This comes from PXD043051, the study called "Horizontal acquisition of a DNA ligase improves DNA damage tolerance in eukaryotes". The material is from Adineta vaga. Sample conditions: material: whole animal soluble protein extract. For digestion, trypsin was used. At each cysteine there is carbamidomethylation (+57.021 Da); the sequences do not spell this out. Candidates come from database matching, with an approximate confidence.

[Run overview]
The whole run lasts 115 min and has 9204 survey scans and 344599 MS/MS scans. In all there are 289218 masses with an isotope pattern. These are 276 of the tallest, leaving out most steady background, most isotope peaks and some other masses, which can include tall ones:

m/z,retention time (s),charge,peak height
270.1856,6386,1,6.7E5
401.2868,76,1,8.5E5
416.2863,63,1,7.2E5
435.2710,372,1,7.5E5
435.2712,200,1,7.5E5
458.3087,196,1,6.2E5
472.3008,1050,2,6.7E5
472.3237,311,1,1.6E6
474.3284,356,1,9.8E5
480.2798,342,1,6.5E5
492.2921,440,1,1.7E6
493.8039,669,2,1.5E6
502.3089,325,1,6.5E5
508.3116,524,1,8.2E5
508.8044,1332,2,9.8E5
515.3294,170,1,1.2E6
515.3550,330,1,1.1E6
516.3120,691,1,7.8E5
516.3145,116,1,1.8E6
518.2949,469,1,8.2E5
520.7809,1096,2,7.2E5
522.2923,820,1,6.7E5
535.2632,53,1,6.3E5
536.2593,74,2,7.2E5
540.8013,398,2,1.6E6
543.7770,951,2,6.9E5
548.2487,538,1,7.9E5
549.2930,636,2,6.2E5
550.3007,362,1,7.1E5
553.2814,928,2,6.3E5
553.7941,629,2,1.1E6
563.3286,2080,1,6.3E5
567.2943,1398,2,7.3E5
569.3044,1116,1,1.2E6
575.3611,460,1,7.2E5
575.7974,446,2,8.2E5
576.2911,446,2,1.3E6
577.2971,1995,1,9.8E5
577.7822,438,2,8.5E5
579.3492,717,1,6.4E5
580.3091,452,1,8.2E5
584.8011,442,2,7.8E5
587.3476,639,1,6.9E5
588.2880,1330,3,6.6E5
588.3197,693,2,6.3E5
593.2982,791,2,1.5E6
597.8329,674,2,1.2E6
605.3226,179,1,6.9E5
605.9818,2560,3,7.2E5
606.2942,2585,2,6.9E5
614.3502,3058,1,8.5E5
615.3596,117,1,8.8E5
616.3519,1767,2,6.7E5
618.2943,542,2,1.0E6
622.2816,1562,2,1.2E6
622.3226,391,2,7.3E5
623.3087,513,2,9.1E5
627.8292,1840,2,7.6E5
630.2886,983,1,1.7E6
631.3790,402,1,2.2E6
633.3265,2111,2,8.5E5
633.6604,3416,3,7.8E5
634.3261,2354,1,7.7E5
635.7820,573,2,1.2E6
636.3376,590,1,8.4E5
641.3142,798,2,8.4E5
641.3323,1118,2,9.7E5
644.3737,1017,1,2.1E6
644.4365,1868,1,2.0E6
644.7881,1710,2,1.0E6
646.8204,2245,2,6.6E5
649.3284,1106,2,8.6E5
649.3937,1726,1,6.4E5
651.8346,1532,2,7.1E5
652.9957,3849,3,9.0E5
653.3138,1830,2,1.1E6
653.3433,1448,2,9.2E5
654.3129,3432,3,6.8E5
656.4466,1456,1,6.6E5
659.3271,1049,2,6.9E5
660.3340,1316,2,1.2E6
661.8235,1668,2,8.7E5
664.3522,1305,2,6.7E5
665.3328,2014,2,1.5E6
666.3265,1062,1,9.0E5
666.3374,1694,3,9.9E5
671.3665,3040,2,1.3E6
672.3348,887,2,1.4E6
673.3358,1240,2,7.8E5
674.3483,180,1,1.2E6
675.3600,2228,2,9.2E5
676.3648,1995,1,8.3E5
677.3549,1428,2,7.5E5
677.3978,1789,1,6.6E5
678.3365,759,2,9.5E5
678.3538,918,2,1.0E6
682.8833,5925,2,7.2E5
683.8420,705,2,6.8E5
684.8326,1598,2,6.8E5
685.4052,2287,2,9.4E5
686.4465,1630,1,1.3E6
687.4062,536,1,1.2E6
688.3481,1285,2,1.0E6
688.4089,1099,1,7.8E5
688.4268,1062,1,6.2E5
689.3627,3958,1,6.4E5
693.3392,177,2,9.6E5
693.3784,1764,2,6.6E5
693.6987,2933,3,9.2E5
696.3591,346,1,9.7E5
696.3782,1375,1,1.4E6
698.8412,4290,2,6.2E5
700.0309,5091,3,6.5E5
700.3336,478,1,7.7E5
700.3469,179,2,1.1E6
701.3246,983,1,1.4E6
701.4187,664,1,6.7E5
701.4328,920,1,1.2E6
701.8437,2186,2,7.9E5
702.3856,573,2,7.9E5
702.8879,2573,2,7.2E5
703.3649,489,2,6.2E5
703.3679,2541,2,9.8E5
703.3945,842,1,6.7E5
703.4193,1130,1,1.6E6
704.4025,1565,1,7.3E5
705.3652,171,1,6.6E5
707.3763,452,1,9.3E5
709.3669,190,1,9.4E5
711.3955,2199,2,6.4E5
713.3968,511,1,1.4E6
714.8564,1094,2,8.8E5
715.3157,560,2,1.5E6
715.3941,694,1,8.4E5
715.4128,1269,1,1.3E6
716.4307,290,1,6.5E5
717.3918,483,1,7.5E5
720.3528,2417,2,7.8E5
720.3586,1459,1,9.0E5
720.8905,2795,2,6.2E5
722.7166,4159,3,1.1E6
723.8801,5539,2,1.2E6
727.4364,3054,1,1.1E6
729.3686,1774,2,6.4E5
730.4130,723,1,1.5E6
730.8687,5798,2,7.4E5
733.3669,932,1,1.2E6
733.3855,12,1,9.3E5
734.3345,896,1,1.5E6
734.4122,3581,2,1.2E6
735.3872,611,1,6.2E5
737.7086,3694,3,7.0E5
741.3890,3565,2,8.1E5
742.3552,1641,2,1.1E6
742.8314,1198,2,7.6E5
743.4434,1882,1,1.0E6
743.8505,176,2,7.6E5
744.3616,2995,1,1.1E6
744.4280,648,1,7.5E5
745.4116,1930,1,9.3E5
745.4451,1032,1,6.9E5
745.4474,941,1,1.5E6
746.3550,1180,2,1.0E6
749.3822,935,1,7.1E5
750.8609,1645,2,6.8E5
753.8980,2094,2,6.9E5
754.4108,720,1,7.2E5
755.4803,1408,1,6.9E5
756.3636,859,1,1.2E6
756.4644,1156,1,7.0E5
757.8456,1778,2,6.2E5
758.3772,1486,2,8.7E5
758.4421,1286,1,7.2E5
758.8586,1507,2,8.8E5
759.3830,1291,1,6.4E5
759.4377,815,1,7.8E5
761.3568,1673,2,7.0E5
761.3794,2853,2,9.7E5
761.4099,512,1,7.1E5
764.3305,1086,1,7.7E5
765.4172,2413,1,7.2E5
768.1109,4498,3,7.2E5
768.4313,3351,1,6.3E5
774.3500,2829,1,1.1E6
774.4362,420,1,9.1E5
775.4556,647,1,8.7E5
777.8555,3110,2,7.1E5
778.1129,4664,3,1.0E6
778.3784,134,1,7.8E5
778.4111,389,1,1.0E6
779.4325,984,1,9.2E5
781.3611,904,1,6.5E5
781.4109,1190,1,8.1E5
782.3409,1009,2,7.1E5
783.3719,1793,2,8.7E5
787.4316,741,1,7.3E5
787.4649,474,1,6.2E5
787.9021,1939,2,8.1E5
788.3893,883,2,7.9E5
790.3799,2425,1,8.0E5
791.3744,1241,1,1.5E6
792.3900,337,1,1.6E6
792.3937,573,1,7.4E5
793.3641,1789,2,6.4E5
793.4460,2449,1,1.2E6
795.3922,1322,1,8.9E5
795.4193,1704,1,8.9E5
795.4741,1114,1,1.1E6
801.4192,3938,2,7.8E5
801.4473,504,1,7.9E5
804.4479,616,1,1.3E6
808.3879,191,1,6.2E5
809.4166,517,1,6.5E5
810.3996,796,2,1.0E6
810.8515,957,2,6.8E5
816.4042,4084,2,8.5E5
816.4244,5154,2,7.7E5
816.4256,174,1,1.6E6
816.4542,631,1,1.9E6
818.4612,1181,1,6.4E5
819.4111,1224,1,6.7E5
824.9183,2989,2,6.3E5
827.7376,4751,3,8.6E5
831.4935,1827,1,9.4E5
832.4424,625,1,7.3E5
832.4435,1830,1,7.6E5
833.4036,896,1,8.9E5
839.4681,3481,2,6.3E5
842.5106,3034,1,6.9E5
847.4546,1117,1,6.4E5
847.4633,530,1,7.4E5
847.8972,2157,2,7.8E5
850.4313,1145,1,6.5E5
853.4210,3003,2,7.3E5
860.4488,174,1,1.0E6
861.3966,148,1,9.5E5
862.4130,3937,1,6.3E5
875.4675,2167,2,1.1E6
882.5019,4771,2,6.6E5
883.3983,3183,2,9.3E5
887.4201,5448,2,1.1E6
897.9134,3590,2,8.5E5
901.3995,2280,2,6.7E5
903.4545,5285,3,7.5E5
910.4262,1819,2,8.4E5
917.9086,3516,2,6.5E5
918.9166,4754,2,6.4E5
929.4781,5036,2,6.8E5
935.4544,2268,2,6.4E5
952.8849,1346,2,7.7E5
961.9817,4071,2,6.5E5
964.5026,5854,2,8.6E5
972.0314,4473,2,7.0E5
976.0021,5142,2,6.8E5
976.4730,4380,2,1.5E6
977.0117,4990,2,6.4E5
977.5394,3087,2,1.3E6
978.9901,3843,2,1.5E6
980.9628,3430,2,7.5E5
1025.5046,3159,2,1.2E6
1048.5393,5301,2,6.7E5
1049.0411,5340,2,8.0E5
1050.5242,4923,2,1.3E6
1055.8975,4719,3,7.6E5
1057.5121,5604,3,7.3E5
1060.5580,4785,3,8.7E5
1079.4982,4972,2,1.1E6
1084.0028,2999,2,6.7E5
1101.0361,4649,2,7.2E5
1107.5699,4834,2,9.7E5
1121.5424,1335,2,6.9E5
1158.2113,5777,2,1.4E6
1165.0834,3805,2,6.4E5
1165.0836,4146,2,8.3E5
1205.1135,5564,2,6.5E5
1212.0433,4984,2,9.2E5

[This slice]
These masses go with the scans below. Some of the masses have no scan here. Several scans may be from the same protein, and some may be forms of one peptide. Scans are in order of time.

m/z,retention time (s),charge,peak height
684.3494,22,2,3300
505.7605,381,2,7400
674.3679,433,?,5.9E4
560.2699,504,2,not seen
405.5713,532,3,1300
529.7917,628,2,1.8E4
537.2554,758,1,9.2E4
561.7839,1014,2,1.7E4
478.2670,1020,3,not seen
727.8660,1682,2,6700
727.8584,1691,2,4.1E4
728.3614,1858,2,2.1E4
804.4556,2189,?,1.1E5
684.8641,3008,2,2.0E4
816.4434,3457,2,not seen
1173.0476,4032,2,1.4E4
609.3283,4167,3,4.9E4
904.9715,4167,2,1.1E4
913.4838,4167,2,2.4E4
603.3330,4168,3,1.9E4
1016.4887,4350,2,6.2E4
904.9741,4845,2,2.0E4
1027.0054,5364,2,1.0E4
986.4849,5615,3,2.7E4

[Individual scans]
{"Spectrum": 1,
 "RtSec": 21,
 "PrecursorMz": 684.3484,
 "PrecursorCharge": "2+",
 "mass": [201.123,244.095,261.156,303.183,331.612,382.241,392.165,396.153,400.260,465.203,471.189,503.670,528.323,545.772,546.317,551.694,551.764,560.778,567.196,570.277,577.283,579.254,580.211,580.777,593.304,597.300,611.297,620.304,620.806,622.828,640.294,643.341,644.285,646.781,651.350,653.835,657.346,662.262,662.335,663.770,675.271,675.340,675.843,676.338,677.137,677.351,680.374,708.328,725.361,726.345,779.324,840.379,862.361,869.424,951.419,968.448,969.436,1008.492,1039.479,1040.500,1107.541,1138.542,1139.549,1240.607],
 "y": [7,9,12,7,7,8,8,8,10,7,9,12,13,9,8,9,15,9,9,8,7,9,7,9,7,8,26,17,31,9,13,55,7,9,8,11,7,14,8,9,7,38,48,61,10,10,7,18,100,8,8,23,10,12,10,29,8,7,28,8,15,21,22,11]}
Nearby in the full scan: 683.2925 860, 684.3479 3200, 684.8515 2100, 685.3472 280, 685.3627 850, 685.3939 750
Suggested sequence: KTVAQDPETHNK
Confidence in the match: high
Source protein: Uncharacterized protein (EDS130_LOCUS25556, A0A814WMU2, Adineta ricciae)
Marked peaks:
m/z 201.12: int TV
m/z 244.10: int QD
m/z 261.16: y2
m/z 382.24: b4-H2O
m/z 400.26: b4
m/z 528.32: b5
m/z 545.77: b10-NH3++
m/z 560.78: y10-H2O++
m/z 579.25: int PETHN
m/z 611.30: b11++
m/z 620.30: y11++
m/z 643.34: b6
m/z 675.34: precursor-H2O++
m/z 675.84: precursor-NH3++
m/z 676.34: precursor-NH3++ isotope
m/z 708.33: y6-NH3
m/z 725.36: y6
m/z 840.38: y7
m/z 869.42: b8
m/z 951.42: y8-NH3
m/z 968.45: y8
m/z 1039.48: y9
m/z 1107.54: b10
m/z 1138.54: y10
m/z 1139.55: y10 isotope

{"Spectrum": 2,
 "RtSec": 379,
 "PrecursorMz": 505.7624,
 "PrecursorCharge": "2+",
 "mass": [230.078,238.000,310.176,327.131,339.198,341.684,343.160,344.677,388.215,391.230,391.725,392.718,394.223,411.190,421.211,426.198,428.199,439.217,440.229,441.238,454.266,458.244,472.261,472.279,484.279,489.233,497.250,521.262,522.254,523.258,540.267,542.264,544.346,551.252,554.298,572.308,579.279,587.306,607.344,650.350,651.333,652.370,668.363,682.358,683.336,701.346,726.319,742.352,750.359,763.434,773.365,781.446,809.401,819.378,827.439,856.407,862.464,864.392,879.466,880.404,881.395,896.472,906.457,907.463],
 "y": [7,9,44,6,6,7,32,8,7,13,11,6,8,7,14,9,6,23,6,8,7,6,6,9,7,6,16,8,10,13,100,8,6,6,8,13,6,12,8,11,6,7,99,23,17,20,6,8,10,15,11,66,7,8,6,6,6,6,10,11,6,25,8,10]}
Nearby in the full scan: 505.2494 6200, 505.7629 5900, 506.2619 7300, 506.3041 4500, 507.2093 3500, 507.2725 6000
Suggested sequence: NDLKTEYK
Confidence in the match: high
Source protein: a variant or close relative of Uncharacterized protein (EDS130_LOCUS25556, A0A814WMU2, Adineta ricciae)
Marked peaks:
m/z 230.08: b2
m/z 310.18: y2
m/z 343.16: b3
m/z 391.23: y6++
m/z 421.21: y3-H2O
m/z 439.22: y3
m/z 440.23: y7-NH3++
m/z 472.28: int LKTE
m/z 497.25: precursor-NH3++
m/z 522.25: y4-H2O
m/z 540.27: y4
m/z 554.30: b5-H2O
m/z 572.31: b5
m/z 650.35: y5-H2O
m/z 651.33: y5-NH3
m/z 668.36: y5
m/z 683.34: b6-H2O
m/z 701.35: b6
m/z 763.43: y6-H2O
m/z 781.45: y6
m/z 896.47: y7

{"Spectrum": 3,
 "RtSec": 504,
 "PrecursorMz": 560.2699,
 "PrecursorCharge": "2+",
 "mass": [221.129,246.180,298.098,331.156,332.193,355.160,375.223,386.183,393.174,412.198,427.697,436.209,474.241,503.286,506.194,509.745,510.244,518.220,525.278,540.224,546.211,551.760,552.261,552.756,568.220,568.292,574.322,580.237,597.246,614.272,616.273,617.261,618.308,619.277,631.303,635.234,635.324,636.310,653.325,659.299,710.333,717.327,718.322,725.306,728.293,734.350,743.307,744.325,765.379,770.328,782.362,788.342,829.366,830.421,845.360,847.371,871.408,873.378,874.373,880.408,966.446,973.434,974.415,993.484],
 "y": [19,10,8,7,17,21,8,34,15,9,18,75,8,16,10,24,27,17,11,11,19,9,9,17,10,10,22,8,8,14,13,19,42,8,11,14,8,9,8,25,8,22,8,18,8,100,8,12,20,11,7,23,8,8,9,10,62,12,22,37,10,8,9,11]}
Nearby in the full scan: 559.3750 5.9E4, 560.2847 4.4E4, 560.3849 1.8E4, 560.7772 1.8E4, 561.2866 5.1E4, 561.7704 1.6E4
Suggested sequence: TFHCLEGQK
Confidence in the match: high
Source protein: a variant or close relative of Uncharacterized protein (EDS130_LOCUS25556, A0A814WMU2, Adineta ricciae)
Marked peaks:
m/z 221.13: a2
m/z 298.10: int HC
m/z 332.19: y3
m/z 386.18: b3
m/z 427.70: y7-NH3++
m/z 436.21: y7++
m/z 509.75: y8++
m/z 510.24: y8++ isotope
m/z 518.22: a4
m/z 540.22: int HCLE
m/z 546.21: b4
m/z 551.76: precursor-NH3++
m/z 552.26: precursor-NH3++ isotope
m/z 574.32: y5
m/z 631.30: a5
m/z 659.30: b5
m/z 717.33: y6-NH3
m/z 734.35: y6
m/z 770.33: b6-H2O
m/z 788.34: b6
m/z 845.36: b7
m/z 871.41: y7

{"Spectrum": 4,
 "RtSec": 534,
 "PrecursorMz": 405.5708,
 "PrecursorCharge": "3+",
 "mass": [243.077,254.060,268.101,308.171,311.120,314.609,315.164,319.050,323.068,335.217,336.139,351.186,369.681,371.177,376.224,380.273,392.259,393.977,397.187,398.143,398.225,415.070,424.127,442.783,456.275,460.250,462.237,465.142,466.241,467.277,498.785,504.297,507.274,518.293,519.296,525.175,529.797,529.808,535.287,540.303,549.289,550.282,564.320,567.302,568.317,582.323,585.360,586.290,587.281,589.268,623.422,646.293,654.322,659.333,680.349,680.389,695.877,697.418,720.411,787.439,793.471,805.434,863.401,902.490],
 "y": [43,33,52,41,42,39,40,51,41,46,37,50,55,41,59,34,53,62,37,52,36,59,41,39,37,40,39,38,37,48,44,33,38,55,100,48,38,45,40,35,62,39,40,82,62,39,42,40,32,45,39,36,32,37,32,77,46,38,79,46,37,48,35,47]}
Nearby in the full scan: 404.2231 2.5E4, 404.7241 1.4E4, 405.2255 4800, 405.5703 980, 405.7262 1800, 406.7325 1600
Suggested sequence: RRPSSLITER
Confidence in the match: low
Source protein: a variant or close relative of Uncharacterized protein (EDS130_LOCUS25556, A0A814WMU2, Adineta ricciae), if the peptide is right
Marked peaks:
m/z 392.26: b3-H2O
m/z 456.28: b8++
m/z 518.29: y4
m/z 529.80: y9++
m/z 567.30: b5-NH3
m/z 680.39: b6-NH3
m/z 697.42: b6
m/z 787.44: y7-H2O
m/z 793.47: b7-NH3
m/z 805.43: y7
m/z 902.49: y8

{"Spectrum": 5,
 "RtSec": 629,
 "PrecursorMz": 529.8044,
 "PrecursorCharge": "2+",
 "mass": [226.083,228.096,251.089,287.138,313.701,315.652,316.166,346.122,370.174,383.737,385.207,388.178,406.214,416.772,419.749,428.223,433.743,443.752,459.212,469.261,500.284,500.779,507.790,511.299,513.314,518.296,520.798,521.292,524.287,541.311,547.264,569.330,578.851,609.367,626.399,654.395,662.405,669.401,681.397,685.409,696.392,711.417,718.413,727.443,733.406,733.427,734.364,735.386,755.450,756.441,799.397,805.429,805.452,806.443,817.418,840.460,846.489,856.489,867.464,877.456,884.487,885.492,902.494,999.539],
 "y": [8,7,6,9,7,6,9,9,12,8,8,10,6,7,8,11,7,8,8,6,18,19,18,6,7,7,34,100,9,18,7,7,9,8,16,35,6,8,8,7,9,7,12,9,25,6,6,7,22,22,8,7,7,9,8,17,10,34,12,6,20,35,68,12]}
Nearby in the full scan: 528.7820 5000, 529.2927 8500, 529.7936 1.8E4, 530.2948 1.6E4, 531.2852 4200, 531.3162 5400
Suggested sequence: RPSSLITER
Confidence in the match: high
Source protein: a variant or close relative of Uncharacterized protein (EDS130_LOCUS25556, A0A814WMU2, Adineta ricciae)
Marked peaks:
m/z 287.14: y2-NH3
m/z 385.21: int PSSL
m/z 428.22: b4
m/z 433.74: b8-H2O++
m/z 500.28: y4-H2O
m/z 513.31: a5
m/z 518.30: y4
m/z 520.80: precursor-H2O++
m/z 521.29: precursor-NH3++
m/z 524.29: b5-NH3
m/z 541.31: b5
m/z 626.40: a6
m/z 654.40: b6
m/z 718.41: y6
m/z 755.45: b7
m/z 805.45: y7
m/z 856.49: a8
m/z 867.46: b8-NH3
m/z 884.49: b8
m/z 902.49: y8

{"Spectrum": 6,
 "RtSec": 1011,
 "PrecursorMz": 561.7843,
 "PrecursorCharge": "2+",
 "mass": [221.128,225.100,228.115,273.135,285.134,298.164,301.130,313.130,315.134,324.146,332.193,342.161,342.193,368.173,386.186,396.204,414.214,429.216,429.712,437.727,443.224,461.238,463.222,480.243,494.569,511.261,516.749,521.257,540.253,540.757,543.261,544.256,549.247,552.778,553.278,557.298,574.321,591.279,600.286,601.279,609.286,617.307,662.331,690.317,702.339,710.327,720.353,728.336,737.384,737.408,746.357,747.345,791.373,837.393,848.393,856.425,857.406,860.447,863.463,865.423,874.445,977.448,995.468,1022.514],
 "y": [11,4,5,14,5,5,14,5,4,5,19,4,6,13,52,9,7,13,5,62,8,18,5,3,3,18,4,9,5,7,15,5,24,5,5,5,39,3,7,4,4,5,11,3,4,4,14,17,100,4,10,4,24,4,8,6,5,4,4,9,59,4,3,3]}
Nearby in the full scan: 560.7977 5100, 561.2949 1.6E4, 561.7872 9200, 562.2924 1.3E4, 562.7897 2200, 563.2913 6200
Suggested sequence: TFHYLEGQK
Confidence in the match: high
Source protein: a variant or close relative of Uncharacterized protein (EDS130_LOCUS25556, A0A814WMU2, Adineta ricciae)
Marked peaks:
m/z 221.13: a2
m/z 273.14: int HY-CO
m/z 285.13: int FH
m/z 301.13: int HY
m/z 332.19: y3
m/z 368.17: b3-H2O
m/z 386.19: b3
m/z 414.21: int HYL
m/z 429.22: y7-NH3++
m/z 437.73: y7++
m/z 443.22: y4-H2O
m/z 461.24: y4
m/z 463.22: int YLEG
m/z 511.26: y8++
m/z 543.26: int HYLE
m/z 549.25: b4
m/z 552.78: precursor-H2O++
m/z 553.28: precursor-H2O++ isotope
m/z 557.30: y5-NH3
m/z 574.32: y5
m/z 662.33: b5
m/z 720.35: y6-NH3
m/z 737.38: y6
m/z 791.37: b6
m/z 848.39: b7
m/z 856.43: y7-H2O
m/z 874.45: y7

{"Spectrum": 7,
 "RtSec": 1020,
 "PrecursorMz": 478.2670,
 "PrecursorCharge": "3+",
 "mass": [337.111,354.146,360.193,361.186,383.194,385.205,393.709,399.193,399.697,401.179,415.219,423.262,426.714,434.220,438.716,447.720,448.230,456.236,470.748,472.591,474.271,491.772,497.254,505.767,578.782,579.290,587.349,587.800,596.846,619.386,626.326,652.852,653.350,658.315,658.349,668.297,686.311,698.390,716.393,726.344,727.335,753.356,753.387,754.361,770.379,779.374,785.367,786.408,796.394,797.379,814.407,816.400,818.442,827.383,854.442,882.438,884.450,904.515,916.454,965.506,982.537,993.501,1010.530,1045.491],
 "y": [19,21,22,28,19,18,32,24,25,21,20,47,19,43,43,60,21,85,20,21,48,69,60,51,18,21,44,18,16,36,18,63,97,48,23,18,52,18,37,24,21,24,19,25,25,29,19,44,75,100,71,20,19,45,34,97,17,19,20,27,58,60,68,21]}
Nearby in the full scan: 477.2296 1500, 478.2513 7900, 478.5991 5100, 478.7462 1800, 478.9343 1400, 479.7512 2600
Suggested sequence: KEDRP(ox)ATPVYIK
Confidence in the match: very low
Source protein: a variant or close relative of Uncharacterized protein (EDS130_LOCUS25556, A0A814WMU2, Adineta ricciae), if the peptide is right
Marked peaks:
m/z 360.19: int PVY
m/z 383.19: int P(ox)ATP
m/z 399.19: b7-NH3++
m/z 401.18: int EDR
m/z 423.26: y3
m/z 447.72: b8-NH3++
m/z 456.24: b8++
m/z 472.59: precursor-NH3+++
m/z 497.25: b9-NH3++
m/z 505.77: b9++
m/z 578.78: b10-NH3++
m/z 619.39: y5
m/z 652.85: y11++
m/z 653.35: y11++ isotope
m/z 786.41: a7
m/z 796.39: b7-H2O
m/z 797.38: b7-NH3
m/z 814.41: b7
m/z 904.52: y8
m/z 982.54: a9
m/z 993.50: b9-NH3
m/z 1010.53: b9

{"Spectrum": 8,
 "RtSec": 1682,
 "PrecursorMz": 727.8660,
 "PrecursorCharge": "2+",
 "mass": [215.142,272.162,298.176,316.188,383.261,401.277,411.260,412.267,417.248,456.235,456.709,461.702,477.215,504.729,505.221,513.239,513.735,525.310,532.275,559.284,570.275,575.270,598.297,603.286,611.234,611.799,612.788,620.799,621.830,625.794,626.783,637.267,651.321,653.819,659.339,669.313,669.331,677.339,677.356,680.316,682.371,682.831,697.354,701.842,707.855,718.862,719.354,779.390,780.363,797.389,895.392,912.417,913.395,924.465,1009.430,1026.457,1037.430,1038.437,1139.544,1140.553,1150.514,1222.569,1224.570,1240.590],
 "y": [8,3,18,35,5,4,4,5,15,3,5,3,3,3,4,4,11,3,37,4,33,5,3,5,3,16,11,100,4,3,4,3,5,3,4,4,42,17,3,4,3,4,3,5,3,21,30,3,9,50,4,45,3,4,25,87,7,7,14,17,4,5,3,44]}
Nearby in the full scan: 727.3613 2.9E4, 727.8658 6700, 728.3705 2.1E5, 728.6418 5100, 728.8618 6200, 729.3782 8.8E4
Suggested sequence: TITINDQHDLER
Confidence in the match: high
Source protein: Uncharacterized protein (EDS130_LOCUS25556, A0A814WMU2, Adineta ricciae)
Marked peaks:
m/z 215.14: b2
m/z 298.18: b3-H2O
m/z 316.19: b3
m/z 411.26: b4-H2O
m/z 417.25: y3
m/z 456.71: y7++
m/z 504.73: y8-H2O++
m/z 505.22: y8-NH3++
m/z 513.74: y8++
m/z 525.31: b5-H2O
m/z 532.28: y4
m/z 570.28: y9++
m/z 611.80: y10-H2O++
m/z 620.80: y10++
m/z 651.32: y5-H2O
m/z 669.33: y5
m/z 677.34: y11++
m/z 718.86: precursor-H2O++
m/z 719.35: precursor-NH3++
m/z 779.39: y6-H2O
m/z 780.36: y6-NH3
m/z 797.39: y6
m/z 895.39: y7-NH3
m/z 912.42: y7
m/z 1009.43: y8-NH3
m/z 1026.46: y8
m/z 1139.54: y9
m/z 1140.55: y9 isotope
m/z 1222.57: y10-H2O
m/z 1240.59: y10

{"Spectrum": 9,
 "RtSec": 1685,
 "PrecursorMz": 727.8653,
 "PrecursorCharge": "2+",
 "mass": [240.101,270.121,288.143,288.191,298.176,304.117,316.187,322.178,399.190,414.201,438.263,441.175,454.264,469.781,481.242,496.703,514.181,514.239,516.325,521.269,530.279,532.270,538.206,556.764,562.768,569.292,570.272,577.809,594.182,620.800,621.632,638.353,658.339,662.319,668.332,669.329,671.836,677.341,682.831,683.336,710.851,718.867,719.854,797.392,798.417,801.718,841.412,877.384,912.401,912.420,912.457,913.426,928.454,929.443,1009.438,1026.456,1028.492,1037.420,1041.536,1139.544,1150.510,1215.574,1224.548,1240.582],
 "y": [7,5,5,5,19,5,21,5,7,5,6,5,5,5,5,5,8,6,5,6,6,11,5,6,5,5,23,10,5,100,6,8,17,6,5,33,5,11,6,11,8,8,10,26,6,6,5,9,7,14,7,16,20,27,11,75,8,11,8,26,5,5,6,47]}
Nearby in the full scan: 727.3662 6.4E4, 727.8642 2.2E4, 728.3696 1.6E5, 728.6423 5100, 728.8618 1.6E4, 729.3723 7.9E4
Same precursor as scan 8 and at about the same time. The peaks in common include that scan's y6, y7, y8, y9, y9++, y10, y10++ and y11++.
Suggested sequence: TITINDQHDLER
Confidence in the match: high
Source protein: Uncharacterized protein (EDS130_LOCUS25556, A0A814WMU2, Adineta ricciae)
Marked peaks:
m/z 288.19: a3
m/z 298.18: b3-H2O
m/z 316.19: b3
m/z 532.27: y4
m/z 570.27: y9++
m/z 620.80: y10++
m/z 658.34: b6
m/z 668.33: y11-H2O++
m/z 669.33: y5
m/z 677.34: y11++
m/z 718.87: precursor-H2O++
m/z 797.39: y6
m/z 912.42: y7
m/z 913.43: y7 isotope
m/z 1009.44: y8-NH3
m/z 1026.46: y8
m/z 1139.54: y9
m/z 1240.58: y10

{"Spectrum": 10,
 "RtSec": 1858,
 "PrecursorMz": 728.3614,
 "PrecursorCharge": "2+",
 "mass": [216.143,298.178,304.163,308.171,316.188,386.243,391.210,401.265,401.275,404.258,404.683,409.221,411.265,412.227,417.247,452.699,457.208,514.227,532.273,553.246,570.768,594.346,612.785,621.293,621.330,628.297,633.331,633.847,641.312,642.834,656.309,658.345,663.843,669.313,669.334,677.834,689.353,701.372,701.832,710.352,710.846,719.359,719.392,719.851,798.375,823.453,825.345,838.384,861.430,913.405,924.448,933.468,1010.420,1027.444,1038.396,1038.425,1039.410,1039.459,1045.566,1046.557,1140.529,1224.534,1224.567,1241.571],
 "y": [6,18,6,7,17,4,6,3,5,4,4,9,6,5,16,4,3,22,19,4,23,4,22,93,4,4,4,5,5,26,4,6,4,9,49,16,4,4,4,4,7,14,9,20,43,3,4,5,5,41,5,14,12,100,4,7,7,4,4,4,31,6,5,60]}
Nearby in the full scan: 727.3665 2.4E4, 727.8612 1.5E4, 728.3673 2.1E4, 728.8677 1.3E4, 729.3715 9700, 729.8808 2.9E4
Relative to scan 8, the neutral mass is about 0.99 Da heavier. The peaks in common include scan 8's b3, y3, y4 and y5. Moved by the same mass, divided by the ion's charge: scan 8's y6 to 798.38, y7 to 913.41, y7++ to 457.21, y8 to 1027.44, y8++ to 514.23.
Suggested sequence: TITINDQ(deam)HDLER
Confidence in the match: high
Source protein: Uncharacterized protein (EDS130_LOCUS25556, A0A814WMU2, Adineta ricciae)
Marked peaks:
m/z 298.18: b3-H2O
m/z 304.16: y2
m/z 316.19: b3
m/z 411.27: b4-H2O
m/z 417.25: y3
m/z 457.21: y7++
m/z 514.23: y8++
m/z 532.27: y4
m/z 570.77: y9++
m/z 612.79: y10-NH3++
m/z 621.29: y10++
m/z 658.35: b6
m/z 669.33: y5
m/z 677.83: y11++
m/z 719.36: precursor-H2O++
m/z 719.85: precursor-NH3++
m/z 798.38: y6
m/z 913.41: y7
m/z 924.45: b8
m/z 1010.42: y8-NH3
m/z 1027.44: y8
m/z 1140.53: y9
m/z 1241.57: y10

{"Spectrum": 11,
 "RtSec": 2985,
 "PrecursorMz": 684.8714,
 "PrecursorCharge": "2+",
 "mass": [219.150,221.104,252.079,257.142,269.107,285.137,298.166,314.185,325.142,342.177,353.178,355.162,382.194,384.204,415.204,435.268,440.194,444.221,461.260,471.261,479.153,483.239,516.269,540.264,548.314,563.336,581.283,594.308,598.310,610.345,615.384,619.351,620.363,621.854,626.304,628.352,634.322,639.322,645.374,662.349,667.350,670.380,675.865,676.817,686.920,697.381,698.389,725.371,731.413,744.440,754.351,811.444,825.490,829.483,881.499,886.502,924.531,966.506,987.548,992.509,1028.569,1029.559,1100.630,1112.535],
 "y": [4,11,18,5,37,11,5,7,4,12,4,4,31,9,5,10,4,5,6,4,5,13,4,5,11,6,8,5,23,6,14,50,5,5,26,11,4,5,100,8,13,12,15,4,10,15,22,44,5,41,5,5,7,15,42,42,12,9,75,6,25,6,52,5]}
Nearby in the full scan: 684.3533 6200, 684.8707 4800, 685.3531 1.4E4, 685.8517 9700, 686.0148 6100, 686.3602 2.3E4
Suggested sequence: MHLTGVDLVVER
Confidence in the match: high
Source protein: Uncharacterized protein (EDS130_LOCUS25556, A0A814WMU2, Adineta ricciae)
Marked peaks:
m/z 269.11: b2
m/z 382.19: b3
m/z 483.24: b4
m/z 540.26: b5
m/z 610.35: y11-H2O++
m/z 615.38: y5
m/z 619.35: y11++
m/z 639.32: b6
m/z 675.87: precursor-H2O++
m/z 754.35: b7
m/z 829.48: y7
m/z 886.50: y8
m/z 966.51: b9
m/z 987.55: y9
m/z 1100.63: y10

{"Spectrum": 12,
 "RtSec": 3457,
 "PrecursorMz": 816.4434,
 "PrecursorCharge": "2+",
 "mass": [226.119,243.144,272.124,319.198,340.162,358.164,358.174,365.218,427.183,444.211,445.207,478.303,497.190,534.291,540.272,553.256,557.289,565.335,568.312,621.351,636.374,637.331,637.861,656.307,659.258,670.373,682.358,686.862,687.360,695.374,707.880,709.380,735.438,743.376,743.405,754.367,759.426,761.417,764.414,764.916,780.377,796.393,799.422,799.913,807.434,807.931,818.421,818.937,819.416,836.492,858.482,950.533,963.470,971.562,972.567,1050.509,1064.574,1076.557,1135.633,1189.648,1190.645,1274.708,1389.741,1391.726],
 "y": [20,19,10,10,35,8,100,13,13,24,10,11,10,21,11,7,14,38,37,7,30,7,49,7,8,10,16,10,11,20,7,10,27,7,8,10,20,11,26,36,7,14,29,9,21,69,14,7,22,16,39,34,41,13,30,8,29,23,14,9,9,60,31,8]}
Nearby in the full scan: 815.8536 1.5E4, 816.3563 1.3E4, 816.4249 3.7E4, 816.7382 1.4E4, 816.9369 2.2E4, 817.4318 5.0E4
Suggested sequence: TNLNILDSNISQTAK
Confidence in the match: medium
Source protein: a variant or close relative of Uncharacterized protein (EDS130_LOCUS25556, A0A814WMU2, Adineta ricciae), if the peptide is right
Marked peaks:
m/z 319.20: y3
m/z 534.29: y5
m/z 743.41: y7-H2O
m/z 761.42: y7
m/z 807.43: precursor-H2O++
m/z 807.93: precursor-NH3++
m/z 963.47: y9
m/z 1076.56: y10
m/z 1189.65: y11
m/z 1190.65: y11 isotope

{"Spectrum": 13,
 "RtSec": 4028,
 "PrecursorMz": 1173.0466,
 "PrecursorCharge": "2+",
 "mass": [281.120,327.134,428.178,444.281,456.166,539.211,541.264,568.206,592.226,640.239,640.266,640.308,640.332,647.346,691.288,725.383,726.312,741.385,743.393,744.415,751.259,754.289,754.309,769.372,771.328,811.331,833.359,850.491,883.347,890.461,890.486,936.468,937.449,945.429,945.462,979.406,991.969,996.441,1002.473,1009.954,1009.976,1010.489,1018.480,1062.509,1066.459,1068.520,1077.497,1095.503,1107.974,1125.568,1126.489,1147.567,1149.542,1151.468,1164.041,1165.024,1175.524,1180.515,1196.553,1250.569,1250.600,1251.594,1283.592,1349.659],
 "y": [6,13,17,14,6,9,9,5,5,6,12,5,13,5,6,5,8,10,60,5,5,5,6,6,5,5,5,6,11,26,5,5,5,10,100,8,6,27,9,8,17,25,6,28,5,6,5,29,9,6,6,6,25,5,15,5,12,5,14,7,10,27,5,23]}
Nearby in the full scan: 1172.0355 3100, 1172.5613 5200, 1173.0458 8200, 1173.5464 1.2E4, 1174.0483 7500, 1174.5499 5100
Suggested sequence: unidentified

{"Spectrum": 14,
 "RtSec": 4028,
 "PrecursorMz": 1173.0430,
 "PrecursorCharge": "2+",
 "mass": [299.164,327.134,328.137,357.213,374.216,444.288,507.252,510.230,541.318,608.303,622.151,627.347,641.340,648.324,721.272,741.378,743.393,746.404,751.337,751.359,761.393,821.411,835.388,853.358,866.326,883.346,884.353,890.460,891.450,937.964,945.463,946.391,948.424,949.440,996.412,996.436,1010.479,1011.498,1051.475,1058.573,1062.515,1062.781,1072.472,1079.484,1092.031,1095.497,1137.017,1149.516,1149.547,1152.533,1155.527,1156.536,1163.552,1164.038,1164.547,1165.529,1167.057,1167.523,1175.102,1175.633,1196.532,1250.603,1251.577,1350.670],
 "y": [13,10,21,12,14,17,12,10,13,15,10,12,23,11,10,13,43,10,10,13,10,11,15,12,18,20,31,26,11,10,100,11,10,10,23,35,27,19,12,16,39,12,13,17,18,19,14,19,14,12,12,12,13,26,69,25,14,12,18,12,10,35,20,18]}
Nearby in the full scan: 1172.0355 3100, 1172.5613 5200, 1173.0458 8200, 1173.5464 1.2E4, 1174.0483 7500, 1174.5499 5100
Suggested sequence: no peptide assigned

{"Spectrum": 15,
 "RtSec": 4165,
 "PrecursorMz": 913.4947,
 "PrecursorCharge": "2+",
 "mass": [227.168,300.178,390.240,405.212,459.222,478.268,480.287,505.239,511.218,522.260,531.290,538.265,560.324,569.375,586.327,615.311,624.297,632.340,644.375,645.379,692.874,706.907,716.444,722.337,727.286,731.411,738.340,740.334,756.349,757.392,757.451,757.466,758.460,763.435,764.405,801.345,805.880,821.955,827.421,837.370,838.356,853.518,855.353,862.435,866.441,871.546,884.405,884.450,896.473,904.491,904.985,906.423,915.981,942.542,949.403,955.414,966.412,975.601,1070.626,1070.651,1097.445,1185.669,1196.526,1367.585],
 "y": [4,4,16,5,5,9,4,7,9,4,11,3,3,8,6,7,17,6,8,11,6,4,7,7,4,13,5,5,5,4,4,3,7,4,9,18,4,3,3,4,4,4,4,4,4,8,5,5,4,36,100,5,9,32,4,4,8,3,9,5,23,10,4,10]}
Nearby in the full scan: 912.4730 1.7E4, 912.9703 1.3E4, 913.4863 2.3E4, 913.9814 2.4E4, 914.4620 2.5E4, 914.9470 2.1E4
Suggested sequence: QGLDNLDKPEFPLAIR
Confidence in the match: fairly high
Source protein: a variant or close relative of Uncharacterized protein (EDS130_LOCUS25556, A0A814WMU2, Adineta ricciae)
Marked peaks:
m/z 511.22: b5-NH3
m/z 569.38: y5
m/z 624.30: b6-NH3
m/z 706.91: y12++
m/z 716.44: y6
m/z 738.34: b7-H2O
m/z 756.35: b7
m/z 764.41: y13++
m/z 866.44: b8-H2O
m/z 884.45: b8
m/z 904.49: precursor-H2O++
m/z 904.99: precursor-NH3++
m/z 942.54: y8
m/z 1070.63: y9
m/z 1185.67: y10

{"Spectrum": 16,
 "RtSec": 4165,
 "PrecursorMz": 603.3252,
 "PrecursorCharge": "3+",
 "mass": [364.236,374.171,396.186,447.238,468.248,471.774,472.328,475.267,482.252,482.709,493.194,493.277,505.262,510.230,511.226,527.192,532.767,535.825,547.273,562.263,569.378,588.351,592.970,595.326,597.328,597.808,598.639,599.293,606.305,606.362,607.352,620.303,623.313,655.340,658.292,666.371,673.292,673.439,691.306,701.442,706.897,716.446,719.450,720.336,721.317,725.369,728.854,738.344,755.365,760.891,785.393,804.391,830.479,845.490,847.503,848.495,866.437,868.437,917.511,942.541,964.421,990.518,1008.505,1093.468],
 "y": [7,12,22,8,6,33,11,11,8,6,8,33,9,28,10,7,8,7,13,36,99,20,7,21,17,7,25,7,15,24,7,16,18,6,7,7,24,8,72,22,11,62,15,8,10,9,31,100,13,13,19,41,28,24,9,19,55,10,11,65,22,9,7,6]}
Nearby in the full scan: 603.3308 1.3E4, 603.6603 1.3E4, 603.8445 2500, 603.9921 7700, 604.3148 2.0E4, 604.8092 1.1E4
Compared with scan 15, this peptide measures about 18.02 Da lighter. Recurring here: scan 15's y5, y6, y8 and y12++. Shifted by that mass: scan 15's b7 to 738.34, b8 to 866.44.
Suggested sequence: QGLD(-h2o)NLDKPEFPLAIR
Confidence in the match: medium
Alternative assignments: QGLDNLD(-h2o)KPEFPLAIR, very low
Same sequence; the site is what is uncertain.
Source protein: a variant or close relative of Uncharacterized protein (EDS130_LOCUS25556, A0A814WMU2, Adineta ricciae)
Marked peaks for the leading candidate:
m/z 374.17: int PEF
m/z 396.19: b4
m/z 471.77: y8++
m/z 472.33: y4
m/z 482.25: b9++
m/z 510.23: b5
m/z 535.83: y9++
m/z 569.38: y5
m/z 597.33: precursor-H2O+++
m/z 620.30: b11++
m/z 623.31: b6
m/z 706.90: y12++
m/z 716.45: y6
m/z 720.34: b7-H2O
m/z 721.32: b7-NH3
m/z 725.37: b13++
m/z 738.34: b7
m/z 760.89: b14++
m/z 845.49: y7
m/z 866.44: b8
m/z 942.54: y8

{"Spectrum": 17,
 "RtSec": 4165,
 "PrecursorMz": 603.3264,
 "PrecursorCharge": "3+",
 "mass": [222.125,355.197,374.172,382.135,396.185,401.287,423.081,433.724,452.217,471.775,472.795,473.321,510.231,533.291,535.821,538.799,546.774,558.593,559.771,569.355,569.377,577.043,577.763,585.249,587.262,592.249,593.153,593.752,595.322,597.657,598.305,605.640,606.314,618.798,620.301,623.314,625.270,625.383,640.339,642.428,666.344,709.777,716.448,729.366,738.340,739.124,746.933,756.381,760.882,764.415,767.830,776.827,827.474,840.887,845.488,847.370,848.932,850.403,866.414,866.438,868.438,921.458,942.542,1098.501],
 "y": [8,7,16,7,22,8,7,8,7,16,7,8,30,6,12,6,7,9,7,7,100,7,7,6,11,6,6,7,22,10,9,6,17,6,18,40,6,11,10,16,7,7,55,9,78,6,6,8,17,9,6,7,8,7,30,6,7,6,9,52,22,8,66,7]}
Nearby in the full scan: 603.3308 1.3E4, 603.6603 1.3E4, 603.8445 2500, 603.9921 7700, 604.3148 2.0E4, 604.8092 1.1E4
Relative to scan 15, this peptide measures about 18.02 Da lighter. The peaks in common include that scan's y5, y6 and y8. Moved by the same mass: scan 15's b7 to 738.34, b8 to 866.44.
Suggested sequence: QGLDNLD(-h2o)KPEFPLAIR
Confidence in the match: low
Alternative assignments: QGLD(-h2o)NLDKPEFPLAIR, very low
Same sequence; the site is what is uncertain.
Source protein: a variant or close relative of Uncharacterized protein (EDS130_LOCUS25556, A0A814WMU2, Adineta ricciae), if the peptide is right
Marked peaks for the leading candidate:
m/z 355.20: int KPE
m/z 374.17: int PEF
m/z 396.19: b4-H2O
m/z 433.72: b8++
m/z 452.22: int D(-h2o)KPE
m/z 471.78: y8++
m/z 510.23: b5-H2O
m/z 535.82: y9++
m/z 546.77: b10++
m/z 569.38: y5
m/z 597.66: precursor-NH3+++
m/z 620.30: b11++
m/z 623.31: b6-H2O
m/z 716.45: y6
m/z 738.34: b7
m/z 760.88: b14++
m/z 827.47: y7-H2O
m/z 845.49: y7
m/z 866.44: b8
m/z 942.54: y8

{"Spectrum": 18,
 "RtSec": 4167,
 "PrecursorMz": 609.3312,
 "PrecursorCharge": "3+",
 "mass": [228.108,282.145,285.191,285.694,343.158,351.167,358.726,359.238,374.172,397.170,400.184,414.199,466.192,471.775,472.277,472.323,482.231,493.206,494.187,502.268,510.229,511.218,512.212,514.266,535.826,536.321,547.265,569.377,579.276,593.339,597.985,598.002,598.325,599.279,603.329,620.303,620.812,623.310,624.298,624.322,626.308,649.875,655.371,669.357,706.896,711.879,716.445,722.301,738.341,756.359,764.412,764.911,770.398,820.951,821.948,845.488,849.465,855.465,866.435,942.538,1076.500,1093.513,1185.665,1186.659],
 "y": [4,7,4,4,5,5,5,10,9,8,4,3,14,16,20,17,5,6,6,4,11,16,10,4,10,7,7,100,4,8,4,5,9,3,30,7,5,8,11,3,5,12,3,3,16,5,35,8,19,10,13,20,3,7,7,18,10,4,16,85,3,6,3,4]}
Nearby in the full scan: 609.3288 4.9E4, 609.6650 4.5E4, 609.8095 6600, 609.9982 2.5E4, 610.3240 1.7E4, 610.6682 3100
The same neutral mass as scan 15, at another charge and at about the same time. Recurring here: scan 15's b7, y5, y6, y8, y10, y12++ and y13++.
Suggested sequence: QGLDNLDKPEFPLAIR
Confidence in the match: high
Source protein: a variant or close relative of Uncharacterized protein (EDS130_LOCUS25556, A0A814WMU2, Adineta ricciae)
Marked peaks:
m/z 282.15: b3-NH3
m/z 285.19: y5++
m/z 358.73: y6++
m/z 359.24: y3
m/z 374.17: int PEF
m/z 397.17: b4-NH3
m/z 400.18: int GLDN
m/z 414.20: b4
m/z 471.78: y8++
m/z 472.32: y4
m/z 502.27: int KPEF
m/z 510.23: b5-H2O
m/z 511.22: b5-NH3
m/z 535.83: y9++
m/z 547.27: b10-NH3++
m/z 569.38: y5
m/z 593.34: y10++
m/z 603.33: precursor-H2O+++
m/z 620.30: b11-H2O++
m/z 623.31: b6-H2O
m/z 624.30: b6-NH3
m/z 649.88: y11++
m/z 706.90: y12++
m/z 716.45: y6
m/z 738.34: b7-H2O
m/z 756.36: b7
m/z 764.41: y13++
m/z 764.91: y13++ isotope
m/z 820.95: y14++
m/z 845.49: y7
m/z 849.47: y15++
m/z 866.44: b8-H2O
m/z 942.54: y8
m/z 1093.51: b10-NH3
m/z 1185.67: y10
m/z 1186.66: y10 isotope

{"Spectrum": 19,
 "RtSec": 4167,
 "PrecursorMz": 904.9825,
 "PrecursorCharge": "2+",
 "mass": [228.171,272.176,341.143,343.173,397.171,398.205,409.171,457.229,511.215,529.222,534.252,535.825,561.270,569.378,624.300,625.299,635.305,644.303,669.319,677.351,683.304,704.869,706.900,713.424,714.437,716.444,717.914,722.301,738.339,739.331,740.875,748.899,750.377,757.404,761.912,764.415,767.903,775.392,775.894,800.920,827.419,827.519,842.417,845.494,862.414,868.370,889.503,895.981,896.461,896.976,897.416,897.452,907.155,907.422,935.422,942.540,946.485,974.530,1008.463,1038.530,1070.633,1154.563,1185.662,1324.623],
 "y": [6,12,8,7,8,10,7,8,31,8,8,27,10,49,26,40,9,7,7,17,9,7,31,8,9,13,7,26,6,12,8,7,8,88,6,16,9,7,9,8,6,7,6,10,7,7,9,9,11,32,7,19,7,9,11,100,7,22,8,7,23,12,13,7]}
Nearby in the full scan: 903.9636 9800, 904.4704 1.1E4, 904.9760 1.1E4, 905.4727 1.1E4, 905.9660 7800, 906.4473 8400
Relative to scan 18, the neutral mass is about 17.02 Da lighter. The peaks in common include that scan's y5, y6, y7, y8, y9++, y10, y12++ and y13++. Moved by the same mass: that scan's b4 to 397.17, b7 to 739.33.
Suggested sequence: (pyro)-QGLDNLDKPEFPLAIR
Confidence in the match: high
Source protein: a variant or close relative of Uncharacterized protein (EDS130_LOCUS25556, A0A814WMU2, Adineta ricciae)
Marked peaks:
m/z 397.17: b4
m/z 511.22: b5
m/z 535.83: y9++
m/z 569.38: y5
m/z 624.30: b6
m/z 669.32: b12++
m/z 706.90: y12++
m/z 716.44: y6
m/z 722.30: b7-NH3
m/z 739.33: b7
m/z 764.42: y13++
m/z 845.49: y7
m/z 895.98: precursor-H2O++
m/z 896.46: precursor-NH3++
m/z 942.54: y8
m/z 1070.63: y9
m/z 1185.66: y10

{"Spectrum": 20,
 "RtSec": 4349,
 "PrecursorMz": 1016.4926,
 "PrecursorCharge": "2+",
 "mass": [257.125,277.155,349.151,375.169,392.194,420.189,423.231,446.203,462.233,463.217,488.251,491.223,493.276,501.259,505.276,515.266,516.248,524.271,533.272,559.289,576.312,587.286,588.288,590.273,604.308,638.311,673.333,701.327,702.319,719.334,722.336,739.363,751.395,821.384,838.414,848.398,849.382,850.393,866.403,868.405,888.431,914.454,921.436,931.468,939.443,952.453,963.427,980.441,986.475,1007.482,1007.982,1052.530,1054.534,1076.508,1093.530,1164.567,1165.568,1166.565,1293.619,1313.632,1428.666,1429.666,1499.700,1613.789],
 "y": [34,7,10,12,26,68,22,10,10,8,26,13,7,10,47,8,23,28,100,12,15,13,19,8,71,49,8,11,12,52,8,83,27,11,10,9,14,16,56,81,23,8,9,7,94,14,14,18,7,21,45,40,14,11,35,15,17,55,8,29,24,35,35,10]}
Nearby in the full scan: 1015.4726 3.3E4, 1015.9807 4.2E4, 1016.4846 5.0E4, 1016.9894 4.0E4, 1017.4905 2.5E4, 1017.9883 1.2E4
Suggested sequence: AGQYLADFNLAETNTFEK
Confidence in the match: high
Source protein: a variant or close relative of Uncharacterized protein (EDS130_LOCUS25556, A0A814WMU2, Adineta ricciae)
Marked peaks:
m/z 257.13: b3
m/z 277.16: int YL
m/z 349.15: int GQY
m/z 392.19: a4
m/z 420.19: b4
m/z 462.23: int GQYL
m/z 463.22: int YLAD
m/z 505.28: a5
m/z 515.27: b5-H2O
m/z 516.25: b5-NH3
m/z 524.27: y4
m/z 533.27: b5
m/z 576.31: a6
m/z 587.29: b6-NH3
m/z 604.31: b6
m/z 638.31: y5
m/z 701.33: b7-H2O
m/z 719.33: b7
m/z 722.34: y6-NH3
m/z 739.36: y6
m/z 838.41: a8
m/z 848.40: b8-H2O
m/z 849.38: b8-NH3
m/z 850.39: y7-H2O
m/z 866.40: b8
m/z 868.41: y7
m/z 888.43: y15++
m/z 921.44: y8-H2O
m/z 939.44: y8
m/z 952.45: y16++
m/z 963.43: b9-NH3
m/z 980.44: b9
m/z 1007.48: precursor-H2O++
m/z 1007.98: precursor-NH3++
m/z 1052.53: y9
m/z 1076.51: b10-NH3
m/z 1093.53: b10
m/z 1164.57: b11
m/z 1165.57: b11 isotope
m/z 1166.57: y10
m/z 1293.62: b12
m/z 1313.63: y11
m/z 1428.67: y12
m/z 1429.67: y12 isotope
m/z 1499.70: y13

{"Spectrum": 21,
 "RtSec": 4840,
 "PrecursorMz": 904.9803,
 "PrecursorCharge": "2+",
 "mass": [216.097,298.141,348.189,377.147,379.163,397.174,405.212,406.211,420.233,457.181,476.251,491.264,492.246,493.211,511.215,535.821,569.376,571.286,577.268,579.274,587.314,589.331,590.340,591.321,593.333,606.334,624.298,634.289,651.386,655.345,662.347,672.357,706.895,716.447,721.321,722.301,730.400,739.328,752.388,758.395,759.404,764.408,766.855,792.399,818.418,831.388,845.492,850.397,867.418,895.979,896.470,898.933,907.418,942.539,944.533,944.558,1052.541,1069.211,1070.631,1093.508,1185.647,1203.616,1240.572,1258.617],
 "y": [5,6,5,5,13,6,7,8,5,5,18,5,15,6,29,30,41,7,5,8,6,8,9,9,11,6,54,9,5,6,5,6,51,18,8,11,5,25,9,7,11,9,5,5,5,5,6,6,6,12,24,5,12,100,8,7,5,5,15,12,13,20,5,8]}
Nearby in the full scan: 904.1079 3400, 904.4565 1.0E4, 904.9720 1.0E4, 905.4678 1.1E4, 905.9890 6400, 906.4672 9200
The same precursor as scan 19, but 11 min later. The peaks in common include scan 19's y6, y7, y8, y9, y9++, y10, y12++ and y13++.
Suggested sequence: (pyro)-QGLDNLDKPEFPLAIR
Confidence in the match: high
Source protein: a variant or close relative of Uncharacterized protein (EDS130_LOCUS25556, A0A814WMU2, Adineta ricciae)
Marked peaks:
m/z 379.16: b4-H2O
m/z 397.17: b4
m/z 493.21: b5-H2O
m/z 511.22: b5
m/z 535.82: y9++
m/z 569.38: y5
m/z 593.33: y10++
m/z 624.30: b6
m/z 655.35: int PEFPLA
m/z 706.90: y12++
m/z 716.45: y6
m/z 721.32: b7-H2O
m/z 722.30: b7-NH3
m/z 739.33: b7
m/z 752.39: b14-H2O++
m/z 764.41: y13++
m/z 845.49: y7
m/z 850.40: b8-NH3
m/z 867.42: b8
m/z 895.98: precursor-H2O++
m/z 896.47: precursor-NH3++
m/z 942.54: y8
m/z 1070.63: y9
m/z 1093.51: b10
m/z 1185.65: y10
m/z 1240.57: b11

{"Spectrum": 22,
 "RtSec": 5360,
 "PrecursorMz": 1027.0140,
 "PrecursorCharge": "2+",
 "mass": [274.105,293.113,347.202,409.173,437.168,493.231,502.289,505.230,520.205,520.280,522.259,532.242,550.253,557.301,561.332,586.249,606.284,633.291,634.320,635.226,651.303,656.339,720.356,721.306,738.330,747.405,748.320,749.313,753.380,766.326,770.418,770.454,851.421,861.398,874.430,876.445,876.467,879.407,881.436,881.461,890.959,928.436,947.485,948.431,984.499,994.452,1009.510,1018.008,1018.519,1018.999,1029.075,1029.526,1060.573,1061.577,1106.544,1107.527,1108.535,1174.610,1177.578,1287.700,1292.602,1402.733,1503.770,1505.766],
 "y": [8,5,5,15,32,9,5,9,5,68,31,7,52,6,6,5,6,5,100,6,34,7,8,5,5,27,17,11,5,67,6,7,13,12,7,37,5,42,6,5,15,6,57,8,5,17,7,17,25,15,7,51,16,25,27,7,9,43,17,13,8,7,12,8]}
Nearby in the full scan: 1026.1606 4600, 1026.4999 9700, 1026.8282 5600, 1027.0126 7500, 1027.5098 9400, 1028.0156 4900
Suggested sequence: SGEYITDINLAEINPFEK
Confidence in the match: high
Source protein: a variant or close relative of Uncharacterized protein (EDS130_LOCUS25556, A0A814WMU2, Adineta ricciae)
Marked peaks:
m/z 274.11: b3
m/z 293.11: int EY
m/z 409.17: a4
m/z 437.17: b4
m/z 493.23: int YITD
m/z 520.28: y4
m/z 522.26: a5
m/z 532.24: b5-H2O
m/z 550.25: b5
m/z 633.29: b6-H2O
m/z 634.32: y5
m/z 651.30: b6
m/z 738.33: a7
m/z 747.41: y6
m/z 748.32: b7-H2O
m/z 766.33: b7
m/z 851.42: a8
m/z 861.40: b8-H2O
m/z 876.45: y7
m/z 879.41: b8
m/z 881.46: y15-H2O++
m/z 947.49: y8
m/z 1018.01: precursor-H2O++
m/z 1018.52: precursor-H2O++ isotope
m/z 1060.57: y9
m/z 1106.54: b10
m/z 1174.61: y10
m/z 1177.58: b11
m/z 1287.70: y11
m/z 1402.73: y12
m/z 1503.77: y13

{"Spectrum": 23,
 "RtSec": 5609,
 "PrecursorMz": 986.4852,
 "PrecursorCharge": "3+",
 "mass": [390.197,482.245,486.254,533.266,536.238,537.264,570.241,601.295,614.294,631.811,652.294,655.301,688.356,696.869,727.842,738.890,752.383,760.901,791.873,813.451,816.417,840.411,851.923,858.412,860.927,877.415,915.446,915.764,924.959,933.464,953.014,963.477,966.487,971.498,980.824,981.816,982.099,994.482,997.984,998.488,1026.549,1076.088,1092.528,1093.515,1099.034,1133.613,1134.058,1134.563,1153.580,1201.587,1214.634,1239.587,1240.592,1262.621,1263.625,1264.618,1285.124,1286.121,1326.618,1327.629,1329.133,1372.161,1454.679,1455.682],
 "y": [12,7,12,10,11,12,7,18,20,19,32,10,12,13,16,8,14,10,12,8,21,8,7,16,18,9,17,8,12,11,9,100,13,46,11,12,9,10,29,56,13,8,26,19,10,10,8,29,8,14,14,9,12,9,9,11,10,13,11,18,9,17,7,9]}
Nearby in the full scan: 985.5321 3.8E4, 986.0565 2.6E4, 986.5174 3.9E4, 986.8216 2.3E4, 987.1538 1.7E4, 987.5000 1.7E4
Suggested sequence: FHLSEPFIYQLQQSFEPTLDFNEK
Confidence in the match: high
Source protein: a variant or close relative of Uncharacterized protein (EDS130_LOCUS25556, A0A814WMU2, Adineta ricciae)
Marked peaks:
m/z 390.20: y3
m/z 482.25: y8++
m/z 486.25: b8++
m/z 537.26: y4
m/z 614.29: b5
m/z 631.81: b10++
m/z 652.29: y5
m/z 655.30: y11-NH3++
m/z 688.36: b11++
m/z 727.84: y12++
m/z 752.38: b12++
m/z 791.87: y13++
m/z 816.42: b13++
m/z 840.41: b7-H2O
m/z 858.41: b7
m/z 924.96: b15-NH3++
m/z 933.46: b15++
m/z 963.48: y8
m/z 971.50: b8
m/z 997.98: b16++
m/z 998.49: b16++ isotope
m/z 1092.53: y9
m/z 1134.56: b9
m/z 1153.58: b19++
m/z 1239.59: y10
m/z 1240.59: y10 isotope
m/z 1262.62: b10
m/z 1263.63: b10 isotope
m/z 1264.62: b10 2nd isotope
m/z 1326.62: y11
m/z 1454.68: y12
m/z 1455.68: y12 isotope

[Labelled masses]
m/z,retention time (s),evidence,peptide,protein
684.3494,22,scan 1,KTVAQDPETHNK,Uncharacterized protein (A0A814WMU2)
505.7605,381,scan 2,NDLKTEYK,a variant or close relative of Uncharacterized protein (A0A814WMU2)
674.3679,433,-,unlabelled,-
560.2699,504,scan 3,TFHCLEGQK,a variant or close relative of Uncharacterized protein (A0A814WMU2)
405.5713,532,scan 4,RRPSSLITER (uncertain),"a variant or close relative of Uncharacterized protein (A0A814WMU2), if the peptide is right"
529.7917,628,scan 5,RPSSLITER,a variant or close relative of Uncharacterized protein (A0A814WMU2)
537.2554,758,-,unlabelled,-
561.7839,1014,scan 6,TFHYLEGQK,a variant or close relative of Uncharacterized protein (A0A814WMU2)
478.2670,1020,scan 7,KEDRP(ox)ATPVYIK (only a guess),"a variant or close relative of Uncharacterized protein (A0A814WMU2), if the peptide is right"
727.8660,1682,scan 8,TITINDQHDLER,Uncharacterized protein (A0A814WMU2)
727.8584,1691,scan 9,TITINDQHDLER,Uncharacterized protein (A0A814WMU2)
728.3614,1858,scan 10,TITINDQ(deam)HDLER,Uncharacterized protein (A0A814WMU2)
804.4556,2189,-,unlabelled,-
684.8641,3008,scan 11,MHLTGVDLVVER,Uncharacterized protein (A0A814WMU2)
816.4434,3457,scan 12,TNLNILDSNISQTAK (uncertain),"a variant or close relative of Uncharacterized protein (A0A814WMU2), if the peptide is right"
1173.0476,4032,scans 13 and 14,unlabelled,-
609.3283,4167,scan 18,QGLDNLDKPEFPLAIR,a variant or close relative of Uncharacterized protein (A0A814WMU2)
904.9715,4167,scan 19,(pyro)-QGLDNLDKPEFPLAIR,a variant or close relative of Uncharacterized protein (A0A814WMU2)
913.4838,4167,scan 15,QGLDNLDKPEFPLAIR,a variant or close relative of Uncharacterized protein (A0A814WMU2)
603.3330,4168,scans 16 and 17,QGLD(-h2o)NLDKPEFPLAIR (site uncertain),a variant or close relative of Uncharacterized protein (A0A814WMU2)
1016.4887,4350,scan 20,AGQYLADFNLAETNTFEK,a variant or close relative of Uncharacterized protein (A0A814WMU2)
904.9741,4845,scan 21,(pyro)-QGLDNLDKPEFPLAIR,a variant or close relative of Uncharacterized protein (A0A814WMU2)
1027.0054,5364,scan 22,SGEYITDINLAEINPFEK,a variant or close relative of Uncharacterized protein (A0A814WMU2)
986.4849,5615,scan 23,FHLSEPFIYQLQQSFEPTLDFNEK,a variant or close relative of Uncharacterized protein (A0A814WMU2)

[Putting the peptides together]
- Scans 1, 2, 3, 5, 6, 8, 9, 10, 11, 15, 16, 18, 19, 20, 21, 22 and 23: 11 peptides of Uncharacterized protein (EDS130_LOCUS25556, A0A814WMU2, Adineta ricciae) or of its close relatives. Scans 4, 7, 12 and 17 may belong here too.